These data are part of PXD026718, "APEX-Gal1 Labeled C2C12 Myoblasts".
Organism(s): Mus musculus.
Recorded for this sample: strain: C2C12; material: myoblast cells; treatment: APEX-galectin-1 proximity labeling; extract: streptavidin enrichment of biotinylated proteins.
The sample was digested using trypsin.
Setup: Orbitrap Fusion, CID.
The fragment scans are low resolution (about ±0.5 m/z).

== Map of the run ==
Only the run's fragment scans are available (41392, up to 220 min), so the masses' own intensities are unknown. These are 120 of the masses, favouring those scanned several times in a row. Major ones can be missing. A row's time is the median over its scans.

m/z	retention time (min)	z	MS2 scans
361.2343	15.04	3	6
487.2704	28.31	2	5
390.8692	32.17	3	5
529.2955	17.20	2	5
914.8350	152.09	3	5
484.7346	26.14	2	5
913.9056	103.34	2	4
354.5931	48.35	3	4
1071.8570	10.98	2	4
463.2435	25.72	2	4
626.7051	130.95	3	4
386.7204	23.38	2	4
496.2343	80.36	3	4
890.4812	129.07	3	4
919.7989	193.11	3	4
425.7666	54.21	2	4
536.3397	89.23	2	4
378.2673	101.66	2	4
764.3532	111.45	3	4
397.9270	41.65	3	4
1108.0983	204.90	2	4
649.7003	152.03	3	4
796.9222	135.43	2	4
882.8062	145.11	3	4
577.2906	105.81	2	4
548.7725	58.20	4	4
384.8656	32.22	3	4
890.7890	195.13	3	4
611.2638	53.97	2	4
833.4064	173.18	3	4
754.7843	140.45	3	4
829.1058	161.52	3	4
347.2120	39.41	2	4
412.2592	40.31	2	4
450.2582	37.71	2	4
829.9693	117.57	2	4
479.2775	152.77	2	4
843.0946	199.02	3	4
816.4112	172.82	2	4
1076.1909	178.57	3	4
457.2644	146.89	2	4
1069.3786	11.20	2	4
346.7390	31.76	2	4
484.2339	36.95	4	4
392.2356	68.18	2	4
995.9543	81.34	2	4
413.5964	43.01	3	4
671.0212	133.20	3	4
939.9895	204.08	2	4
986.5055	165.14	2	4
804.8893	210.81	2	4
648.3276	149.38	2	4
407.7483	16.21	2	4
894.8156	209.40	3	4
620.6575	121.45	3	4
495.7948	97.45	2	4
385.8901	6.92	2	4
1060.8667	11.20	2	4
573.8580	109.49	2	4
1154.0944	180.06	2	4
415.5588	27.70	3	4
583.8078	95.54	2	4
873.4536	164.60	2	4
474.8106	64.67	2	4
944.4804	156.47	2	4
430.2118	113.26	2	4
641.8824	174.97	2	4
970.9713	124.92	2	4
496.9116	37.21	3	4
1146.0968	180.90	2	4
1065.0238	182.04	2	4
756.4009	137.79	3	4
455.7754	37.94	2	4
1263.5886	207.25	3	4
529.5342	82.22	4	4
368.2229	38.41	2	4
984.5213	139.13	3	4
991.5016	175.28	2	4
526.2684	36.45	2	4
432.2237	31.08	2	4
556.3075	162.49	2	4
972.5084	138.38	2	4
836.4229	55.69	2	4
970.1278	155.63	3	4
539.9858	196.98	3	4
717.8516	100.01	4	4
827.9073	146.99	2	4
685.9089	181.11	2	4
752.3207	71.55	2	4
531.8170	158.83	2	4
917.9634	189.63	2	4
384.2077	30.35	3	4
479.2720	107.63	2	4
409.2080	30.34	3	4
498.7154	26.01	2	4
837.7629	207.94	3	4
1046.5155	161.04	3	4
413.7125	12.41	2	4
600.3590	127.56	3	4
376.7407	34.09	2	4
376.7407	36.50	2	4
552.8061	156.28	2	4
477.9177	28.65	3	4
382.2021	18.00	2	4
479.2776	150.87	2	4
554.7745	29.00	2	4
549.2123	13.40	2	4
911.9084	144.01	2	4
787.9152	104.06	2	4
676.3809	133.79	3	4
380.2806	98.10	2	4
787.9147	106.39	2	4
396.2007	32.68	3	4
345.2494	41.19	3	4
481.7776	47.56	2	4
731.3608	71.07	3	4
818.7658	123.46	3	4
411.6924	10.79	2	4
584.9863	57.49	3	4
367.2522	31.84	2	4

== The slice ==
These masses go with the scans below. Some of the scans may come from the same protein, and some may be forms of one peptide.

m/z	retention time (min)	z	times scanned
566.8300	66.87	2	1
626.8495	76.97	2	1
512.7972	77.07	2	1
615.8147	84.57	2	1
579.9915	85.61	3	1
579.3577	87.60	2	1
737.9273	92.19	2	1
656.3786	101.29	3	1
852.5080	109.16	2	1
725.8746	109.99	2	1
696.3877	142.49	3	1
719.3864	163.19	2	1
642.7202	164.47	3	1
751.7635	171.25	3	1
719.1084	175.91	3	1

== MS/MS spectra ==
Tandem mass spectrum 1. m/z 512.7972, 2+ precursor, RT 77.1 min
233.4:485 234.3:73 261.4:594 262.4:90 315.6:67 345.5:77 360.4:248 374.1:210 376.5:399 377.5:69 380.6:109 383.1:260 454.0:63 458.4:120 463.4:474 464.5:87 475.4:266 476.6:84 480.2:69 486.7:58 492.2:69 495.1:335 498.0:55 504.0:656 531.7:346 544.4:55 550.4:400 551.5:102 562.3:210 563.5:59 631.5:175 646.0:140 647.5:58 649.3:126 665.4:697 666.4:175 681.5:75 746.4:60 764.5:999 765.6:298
Explained peaks:
376.5: y1 +K[+229.1629]
463.4: y2 +S
550.4: y3 +S
665.4: y4 +D
764.5: y5 +V
383.1: y5^2
261.4: b2 +FI
360.4: b3 +V
475.4: b4 +D
562.3: b5 +S
649.3: b6 +S
647.5: y4-18
746.4: y5-18
544.4: b5-18
631.5: b6-18
233.4: a2
504.0: prec-18^2
377.5: y1 iso1
464.5: y2 iso1
476.6: b4 iso1
551.5: y3 iso1
563.5: b5 iso1
666.4: y4 iso1
765.6: y5 iso1
Peptide: FIVDSSK[+229.1629]
Estimated probability: 98%
Competing matches: none in contention
From: Probable glutathione peroxidase 8 (Gpx8, Q9D7B7)

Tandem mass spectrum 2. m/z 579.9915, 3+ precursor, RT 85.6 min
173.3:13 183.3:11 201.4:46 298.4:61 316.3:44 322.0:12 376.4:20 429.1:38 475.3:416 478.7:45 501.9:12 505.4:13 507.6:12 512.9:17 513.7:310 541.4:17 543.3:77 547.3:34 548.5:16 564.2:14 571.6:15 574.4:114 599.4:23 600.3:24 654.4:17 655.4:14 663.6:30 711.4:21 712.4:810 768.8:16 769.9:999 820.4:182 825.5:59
Explained peaks:
429.1: y5^2
478.7: y6^2 +V
543.3: y7^2 +E
599.4: y8^2 +L
663.6: y9^2 +Q
712.4: y10^2 +P
475.3: y10^3
769.9: y11^2 +D
513.7: y11^3
820.4: y12^2 +T
547.3: y12^3
201.4: b2 +VT
316.3: b3 +D
298.4: b3-18
574.4: prec-18^3
Peptide: VTDPQLEVTLHEK[+229.1629]
Estimated probability: 99%
Competing matches: none in contention
From: Platelet-derived growth factor receptor beta (Pdgfrb, P05622)

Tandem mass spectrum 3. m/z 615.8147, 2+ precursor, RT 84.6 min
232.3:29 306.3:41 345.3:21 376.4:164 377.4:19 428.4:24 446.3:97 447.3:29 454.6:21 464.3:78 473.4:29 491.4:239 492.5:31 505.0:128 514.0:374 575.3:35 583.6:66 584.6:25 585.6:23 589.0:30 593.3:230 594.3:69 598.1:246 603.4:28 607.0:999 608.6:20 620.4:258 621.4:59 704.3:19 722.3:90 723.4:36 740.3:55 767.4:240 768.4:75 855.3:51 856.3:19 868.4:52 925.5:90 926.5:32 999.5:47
Explained peaks:
376.4: y1 +K[+229.1629]
491.4: y2 +D
620.4: y3 +E
767.4: y4 +F
868.4: y5 +T
925.5: y6 +G
514.0: y7^2 +T
306.3: b3 +GFT
464.3: b5 +GT
740.3: b7 +FE
855.3: b8 +D
473.4: y2-18
603.4: y3-17
505.0: y7-18^2
345.3: b4-18
446.3: b5-18
593.3: b6-18
722.3: b7-18
607.0: prec-18^2
377.4: y1 iso1
447.3: b5-18 iso1
492.5: y2 iso1
594.3: b6-18 iso1
621.4: y3 iso1
723.4: b7-18 iso1
768.4: y4 iso1
856.3: b8 iso1
926.5: y6 iso1
Peptide: GFTGTFEDK[+229.1629]
Estimated probability: 99%
Competing matches: none in contention
From: Platelet-derived growth factor receptor beta (Pdgfrb, P05622)

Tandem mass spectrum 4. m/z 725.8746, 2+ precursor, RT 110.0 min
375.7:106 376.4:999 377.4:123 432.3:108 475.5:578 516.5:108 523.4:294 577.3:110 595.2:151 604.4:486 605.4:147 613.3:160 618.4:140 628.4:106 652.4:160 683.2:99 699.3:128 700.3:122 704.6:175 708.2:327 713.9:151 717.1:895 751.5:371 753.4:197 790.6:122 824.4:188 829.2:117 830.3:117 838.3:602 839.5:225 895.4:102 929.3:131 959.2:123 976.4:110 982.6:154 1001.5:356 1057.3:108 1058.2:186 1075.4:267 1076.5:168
Explained peaks:
376.4: y1 +K[+229.1629]
475.5: y2 +V
604.4: y3 +E
751.5: y4 +F
838.3: y5 +S
1001.5: y6 +Y
618.4: y8^2 +SF
613.3: b5
976.4: b8 +SFE
1075.4: b9 +V
595.2: b5-18
683.2: b6-17
829.2: b7-18
830.3: b7-17
717.1: prec-18^2
377.4: y1 iso1
605.4: y3 iso1
839.5: y5 iso1
1076.5: b9 iso1
Peptide: TNSFYSFEVK[+229.1629]
Estimated probability: 99%
Competing matches: none in contention
From: Probable glutathione peroxidase 8 (Gpx8, Q9D7B7)

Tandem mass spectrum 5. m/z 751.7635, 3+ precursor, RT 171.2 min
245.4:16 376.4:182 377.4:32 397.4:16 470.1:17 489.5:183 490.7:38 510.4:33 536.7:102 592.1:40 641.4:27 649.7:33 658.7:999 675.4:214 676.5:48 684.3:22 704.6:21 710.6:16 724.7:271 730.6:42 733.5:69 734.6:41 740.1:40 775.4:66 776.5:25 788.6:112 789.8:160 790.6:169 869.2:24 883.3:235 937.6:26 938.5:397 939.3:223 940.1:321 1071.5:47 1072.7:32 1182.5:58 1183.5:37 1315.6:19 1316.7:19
Explained peaks:
376.4: y1 +K[+229.1629]
489.5: y2 +L
675.4: y3 +W
788.6: y4 +L
1071.5: y7 +PSV
536.7: y7^2
658.7: y9^2 +PM[+15.9949]
740.1: y10^2 +Y
704.6: b4
938.5: b6 +AY
1182.5: b8 +PM[+15.9949]
733.5: b11^2 +PSV
789.8: b12^2 +L
883.3: b13^2 +W
377.4: y1 iso1
676.5: y3 iso1
939.3: b6 iso1
1072.7: y7 iso1
1183.5: b8 iso1
Peptide: [+229.1629]-VVFEAYPM[+15.9949]PSVLWLK[+229.1629]
Estimated probability: 99%
Competing matches: none in contention
From: Platelet-derived growth factor receptor beta (Pdgfrb, P05622)

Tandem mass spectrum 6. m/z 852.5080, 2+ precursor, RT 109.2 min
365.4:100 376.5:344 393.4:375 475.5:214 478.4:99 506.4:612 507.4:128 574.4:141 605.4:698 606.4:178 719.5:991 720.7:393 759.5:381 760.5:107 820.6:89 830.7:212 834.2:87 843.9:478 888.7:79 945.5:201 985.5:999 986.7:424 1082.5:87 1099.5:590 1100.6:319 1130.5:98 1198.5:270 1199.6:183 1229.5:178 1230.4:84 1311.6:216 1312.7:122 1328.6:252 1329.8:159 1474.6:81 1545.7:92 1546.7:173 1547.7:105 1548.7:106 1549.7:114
Explained peaks:
376.5: y1 +K[+229.1629]
475.5: y2 +V
574.4: y3 +V
759.5: y5 +GQ
888.7: y6 +E
985.5: y7 +P
1099.5: y8 +N
1198.5: y9 +V
393.4: b1 +[+229.1629]-Y
506.4: b2 +L
605.4: b3 +V
719.5: b4 +N
945.5: b6 +PE
1130.5: b8 +GQ
1229.5: b9 +V
1328.6: b10 +V
365.4: a1
478.4: a2
1311.6: y10 or b10-17
843.9: prec-18^2
507.4: b2 iso1
606.4: b3 iso1
720.7: b4 iso1
760.5: y5 iso1
986.7: y7 iso1
1100.6: y8 iso1
1199.6: y9 iso1
1230.4: b9 iso1
1329.8: b10 iso1
Peptide: [+229.1629]-YLVNPEGQVVK[+229.1629]
Estimated probability: 99%
Competing matches: none in contention
From: Probable glutathione peroxidase 8 (Gpx8, Q9D7B7)

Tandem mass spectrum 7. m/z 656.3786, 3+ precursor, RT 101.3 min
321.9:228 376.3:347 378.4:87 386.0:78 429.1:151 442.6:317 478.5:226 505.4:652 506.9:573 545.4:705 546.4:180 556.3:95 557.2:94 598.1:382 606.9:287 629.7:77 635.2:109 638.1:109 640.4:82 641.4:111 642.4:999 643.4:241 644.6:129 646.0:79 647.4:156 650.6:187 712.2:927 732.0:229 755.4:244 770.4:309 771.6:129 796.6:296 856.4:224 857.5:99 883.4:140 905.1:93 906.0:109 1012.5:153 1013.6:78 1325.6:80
Relative to scan 2, the neutral mass is about 229.16 Da heavier. Shared peaks include that scan's y6^2 and y10^2. Shifted by that mass: that scan's b3 to 545.4.
Explained peaks:
376.3: y1 +K[+229.1629]
505.4: y2 +E
755.4: y4 +LH
378.4: y4^2
856.4: y5 +T
478.5: y6^2 +V
712.2: y10^2
545.4: b3 +[+229.1629]-VTD
770.4: b5 +PQ
386.0: b5^2
883.4: b6 +L
1012.5: b7 +E
506.9: b7^2
556.3: b8^2 +V
606.9: b9^2 +T
732.0: b11^2 +LH
796.6: b12^2 +E
598.1: b9-18^2
321.9: y3^2 or b4^2
442.6: b6^2 or y9^3
642.4: y3 or b4
650.6: prec-18^3
546.4: b3 iso1
771.6: b5 iso1
857.5: y5 iso1
1013.6: b7 iso1
Peptide: [+229.1629]-VTDPQLEVTLHEK[+229.1629]
Estimated probability: 99%
Competing matches: none in contention
From: Platelet-derived growth factor receptor beta (Pdgfrb, P05622)

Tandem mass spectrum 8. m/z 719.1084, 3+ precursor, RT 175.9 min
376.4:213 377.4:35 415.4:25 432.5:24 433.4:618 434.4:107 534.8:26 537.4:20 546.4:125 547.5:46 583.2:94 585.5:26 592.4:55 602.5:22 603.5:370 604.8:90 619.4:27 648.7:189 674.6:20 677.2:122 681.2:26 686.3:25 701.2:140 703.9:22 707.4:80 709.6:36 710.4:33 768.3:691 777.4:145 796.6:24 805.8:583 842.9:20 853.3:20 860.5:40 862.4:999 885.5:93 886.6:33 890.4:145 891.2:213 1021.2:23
Explained peaks:
376.4: y1 +K[+229.1629]
433.4: y2 +G
546.4: y3 +L
603.5: y4 +G
860.5: y7 +GSI
885.5: b6
648.7: b10^2
677.2: b11^2 +G
777.4: b13^2 +SI
805.8: b14^2 +G
862.4: b15^2 +L
890.4: b16^2 +G
415.4: y2-18
585.5: y4-18
768.3: b13-18^2
796.6: b14-18^2
377.4: y1 iso1
434.4: y2 iso1
547.5: y3 iso1
886.6: b6 iso1
Peptide: [+229.1629]-AITQELPSLLGSIGLGK[+229.1629]
Estimated probability: 90%
Competing matches: none in contention
From: Sarcalumenin (Srl, Q7TQ48)

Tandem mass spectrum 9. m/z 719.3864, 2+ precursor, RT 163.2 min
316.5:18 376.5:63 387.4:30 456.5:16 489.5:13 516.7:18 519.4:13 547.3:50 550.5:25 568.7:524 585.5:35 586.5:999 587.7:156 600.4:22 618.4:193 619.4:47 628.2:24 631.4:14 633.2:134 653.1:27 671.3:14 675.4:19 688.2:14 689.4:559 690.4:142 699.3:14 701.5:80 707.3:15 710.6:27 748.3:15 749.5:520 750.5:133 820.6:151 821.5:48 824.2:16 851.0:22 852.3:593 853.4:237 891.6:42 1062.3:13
Explained peaks:
376.5: y1 +K[+229.1629]
489.5: y2 +L
586.5: y3 +P
749.5: y4 +Y
820.6: y5 +A
891.6: y6 +A
568.7: y8^2 +PF
633.2: y9^2 +E
547.3: b4
618.4: b5 +A
689.4: b6 +A
852.3: b7 +Y
600.4: b5-18
671.3: b6-18
710.6: prec-18^2
587.7: y3 iso1
619.4: b5 iso1
690.4: b6 iso1
750.5: y4 iso1
821.5: y5 iso1
853.4: b7 iso1
Peptide: [+42.0106]-MEPFAAYPLK[+229.1629]
Estimated probability: 99%
Competing matches: none in contention
From: Probable glutathione peroxidase 8 (Gpx8, Q9D7B7)

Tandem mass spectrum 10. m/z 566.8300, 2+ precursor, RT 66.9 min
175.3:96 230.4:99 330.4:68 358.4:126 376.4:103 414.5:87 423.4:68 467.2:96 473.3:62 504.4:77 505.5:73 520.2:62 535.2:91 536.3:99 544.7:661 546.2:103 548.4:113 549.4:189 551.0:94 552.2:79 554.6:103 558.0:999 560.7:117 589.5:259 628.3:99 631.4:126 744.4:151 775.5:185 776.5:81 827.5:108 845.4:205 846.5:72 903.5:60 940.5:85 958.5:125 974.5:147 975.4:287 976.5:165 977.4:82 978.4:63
Explained peaks:
175.3: y1 +R
589.5: y5
775.5: y7 +GE
358.4: b1 +[+229.1629]-Q
544.7: b3 +GE
631.4: b4 +S
744.4: b5 +I
845.4: b6 +T
958.5: b7 +I
827.5: b6-18
940.5: b7-18
330.4: a1
558.0: prec-18^2
776.5: y7 iso1
846.5: b6 iso1
Peptide: [+229.1629]-QGESITIR
Estimated probability: 98%
Competing matches: none in contention
From: Platelet-derived growth factor receptor beta (Pdgfrb, P05622)

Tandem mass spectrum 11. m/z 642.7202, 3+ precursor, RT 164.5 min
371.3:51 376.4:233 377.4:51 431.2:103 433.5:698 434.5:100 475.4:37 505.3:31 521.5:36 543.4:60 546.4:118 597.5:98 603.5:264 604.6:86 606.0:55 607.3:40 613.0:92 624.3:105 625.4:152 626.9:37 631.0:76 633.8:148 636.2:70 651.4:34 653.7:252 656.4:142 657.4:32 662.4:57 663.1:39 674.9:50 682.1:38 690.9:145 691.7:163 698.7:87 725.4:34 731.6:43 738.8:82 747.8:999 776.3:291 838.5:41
Relative to scan 8, this peptide measures about 229.16 Da lighter. The peaks in common include scan 8's y1, y2, y3 and y4. Shifted by that mass, divided by the ion's charge: that scan's b6 to 656.4, b14^2 to 690.9, b15^2 to 747.8.
Explained peaks:
376.4: y1 +K[+229.1629]
433.5: y2 +G
546.4: y3 +L
603.5: y4 +G
636.2: y11^2
543.4: b5
656.4: b6 +L
606.0: b12^2
690.9: b14^2 +IG
747.8: b15^2 +L
776.3: b16^2 +G
698.7: y5-18
682.1: b14-18^2
377.4: y1 iso1
434.5: y2 iso1
604.6: y4 iso1
657.4: b6 iso1
Peptide: AITQELPSLLGSIGLGK[+229.1629]
Estimated probability: 90%
Competing matches: none in contention
From: Sarcalumenin (Srl, Q7TQ48)

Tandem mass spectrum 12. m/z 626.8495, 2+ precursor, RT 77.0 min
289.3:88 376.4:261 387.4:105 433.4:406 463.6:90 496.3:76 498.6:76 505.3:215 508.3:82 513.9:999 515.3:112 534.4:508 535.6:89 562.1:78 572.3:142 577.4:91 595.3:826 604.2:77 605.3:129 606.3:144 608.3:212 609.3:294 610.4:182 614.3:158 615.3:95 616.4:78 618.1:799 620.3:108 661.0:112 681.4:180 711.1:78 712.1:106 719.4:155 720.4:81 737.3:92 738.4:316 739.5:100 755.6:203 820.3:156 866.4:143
Explained peaks:
376.4: y1 +K[+229.1629]
433.4: y2 +G
534.4: y3 +T
681.4: y4 +F
738.4: y5 +G
866.4: y6 +Q
513.9: y7^2 +C[+57.0215]
387.4: b3 +IIC[+57.0215]
515.3: b4 +Q
572.3: b5 +G
719.4: b6 +F
820.3: b7 +T
618.1: prec-18^2
535.6: y3 iso1
739.5: y5 iso1
Peptide: IIC[+57.0215]QGFTGK[+229.1629]
Estimated probability: 99%
Competing matches: none in contention
From: Succinate--CoA ligase [ADP/GDP-forming] subunit alpha, mitochondrial (Suclg1, Q9WUM5)

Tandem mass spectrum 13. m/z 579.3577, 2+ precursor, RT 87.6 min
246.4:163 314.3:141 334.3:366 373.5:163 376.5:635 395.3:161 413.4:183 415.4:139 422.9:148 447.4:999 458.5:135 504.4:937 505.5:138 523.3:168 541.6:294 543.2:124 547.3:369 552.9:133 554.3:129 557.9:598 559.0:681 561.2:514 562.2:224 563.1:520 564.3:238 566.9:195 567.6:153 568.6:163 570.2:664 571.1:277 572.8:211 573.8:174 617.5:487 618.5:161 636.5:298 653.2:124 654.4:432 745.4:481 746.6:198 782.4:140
Explained peaks:
376.5: y1 +K[+229.1629]
504.4: y2 +Q
617.5: y3 +I
745.4: y4 +Q
373.5: y4^2
422.9: y5^2 +V
458.5: y6^2 +A
314.3: b3 +ELA
413.4: b4 +V
654.4: b6 +QI
782.4: b7 +Q
395.3: b4-18
523.3: b5-18
636.5: b6-18
570.2: prec-18^2
505.5: y2 iso1
618.5: y3 iso1
746.6: y4 iso1
Peptide: ELAVQIQK[+229.1629]
Estimated probability: 99%
Competing matches: none in contention
From: Eukaryotic initiation factor 4A-III (Eif4a3, Q91VC3)

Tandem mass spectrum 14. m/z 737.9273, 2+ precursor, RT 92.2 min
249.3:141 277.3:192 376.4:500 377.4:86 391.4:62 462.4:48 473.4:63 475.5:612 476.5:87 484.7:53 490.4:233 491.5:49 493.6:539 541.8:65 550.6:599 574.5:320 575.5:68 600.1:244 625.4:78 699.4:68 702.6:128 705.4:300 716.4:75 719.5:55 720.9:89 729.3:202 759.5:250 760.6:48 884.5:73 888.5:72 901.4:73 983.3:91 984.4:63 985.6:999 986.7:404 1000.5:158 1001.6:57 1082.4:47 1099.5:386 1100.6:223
Relative to scan 6, this peptide measures about 229.16 Da lighter. Recurring here: scan 6's y2, y3, y5, y6 and y7. Shifted by that mass: that scan's b2 to 277.3, b4 to 490.4, b6 to 716.4, b8 to 901.4, b9 to 1000.5.
Explained peaks:
475.5: y2 +VK[+229.1629]
574.5: y3 +V
702.6: y4 +Q
759.5: y5 +G
888.5: y6 +E
985.6: y7 +P
493.6: y7^2
550.6: y8^2 +N
600.1: y9^2 +V
277.3: b2 +YL
490.4: b4 +VN
716.4: b6 +PE
901.4: b8 +GQ
1000.5: b9 +V
473.4: b4-17
699.4: b6-17
884.5: b8-17
249.3: a2
462.4: a4
376.4: y1 or b3
1099.5: y8 or b10
729.3: prec-18^2
476.5: y2 iso1
491.5: b4 iso1
575.5: y3 iso1
760.6: y5 iso1
986.7: y7 iso1
1001.6: b9 iso1
Peptide: YLVNPEGQVVK[+229.1629]
Estimated probability: 99%
Competing matches: none in contention
From: Probable glutathione peroxidase 8 (Gpx8, Q9D7B7)

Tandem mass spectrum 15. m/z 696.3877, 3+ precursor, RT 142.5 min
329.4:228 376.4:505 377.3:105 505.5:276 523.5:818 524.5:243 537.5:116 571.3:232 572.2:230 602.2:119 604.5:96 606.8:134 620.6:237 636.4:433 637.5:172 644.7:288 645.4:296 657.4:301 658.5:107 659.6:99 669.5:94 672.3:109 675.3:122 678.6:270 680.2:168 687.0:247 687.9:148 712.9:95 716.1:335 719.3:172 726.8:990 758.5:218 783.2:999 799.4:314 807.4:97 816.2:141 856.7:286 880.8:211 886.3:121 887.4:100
Explained peaks:
376.4: y1 +K[+229.1629]
523.5: y2 +F
636.4: y3 +I
799.4: y4 +Y
758.5: y8^2
816.2: y9^2 +D
880.8: y10^2 +E
620.6: y11^3 +V
571.3: b8^2
644.7: b9^2 +F
726.8: b10^2 +Y
783.2: b11^2 +I
856.7: b12^2 +F
377.3: y1 iso1
524.5: y2 iso1
637.5: y3 iso1
Peptide: DIVEDPDK[+229.1629]FYIFK[+229.1629]
Estimated probability: 99%
Competing matches: none in contention
From: Sarcalumenin (Srl, Q7TQ48)

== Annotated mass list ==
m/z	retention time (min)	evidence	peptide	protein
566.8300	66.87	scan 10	[+229.1629]-QGESITIR	Pdgfrb
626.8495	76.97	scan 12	IIC[+57.0215]QGFTGK[+229.1629]	Suclg1
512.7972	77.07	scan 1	FIVDSSK[+229.1629]	Gpx8
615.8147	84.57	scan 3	GFTGTFEDK[+229.1629]	Pdgfrb
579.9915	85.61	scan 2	VTDPQLEVTLHEK[+229.1629]	Pdgfrb
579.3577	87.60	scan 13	ELAVQIQK[+229.1629]	Eif4a3
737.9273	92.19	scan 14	YLVNPEGQVVK[+229.1629]	Gpx8
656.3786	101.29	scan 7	[+229.1629]-VTDPQLEVTLHEK[+229.1629]	Pdgfrb
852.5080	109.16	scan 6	[+229.1629]-YLVNPEGQVVK[+229.1629]	Gpx8
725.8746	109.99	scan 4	TNSFYSFEVK[+229.1629]	Gpx8
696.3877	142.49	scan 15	DIVEDPDK[+229.1629]FYIFK[+229.1629]	Srl
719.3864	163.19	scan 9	[+42.0106]-MEPFAAYPLK[+229.1629]	Gpx8
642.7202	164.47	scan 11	AITQELPSLLGSIGLGK[+229.1629]	Srl
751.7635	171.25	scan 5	[+229.1629]-VVFEAYPM[+15.9949]PSVLWLK[+229.1629]	Pdgfrb
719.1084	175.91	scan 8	[+229.1629]-AITQELPSLLGSIGLGK[+229.1629]	Srl

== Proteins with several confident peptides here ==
- Scans 1, 4, 6, 9 and 14: 4 peptides of Probable glutathione peroxidase 8 (Gpx8, Q9D7B7). These scans cover residues 1-10, 44-53, 153-159 and 169-179 of its 209 residues.
- Scans 2, 3, 5, 7 and 10: 4 peptides of Platelet-derived growth factor receptor beta (Pdgfrb, P05622). These scans cover residues 150-162, 177-185, 226-233 and 337-351 of its 1098 residues.
- Scans 8, 11 and 15: 2 peptides of Sarcalumenin (Srl, Q7TQ48). These scans cover residues 369-381 and 433-449 of its 472 residues.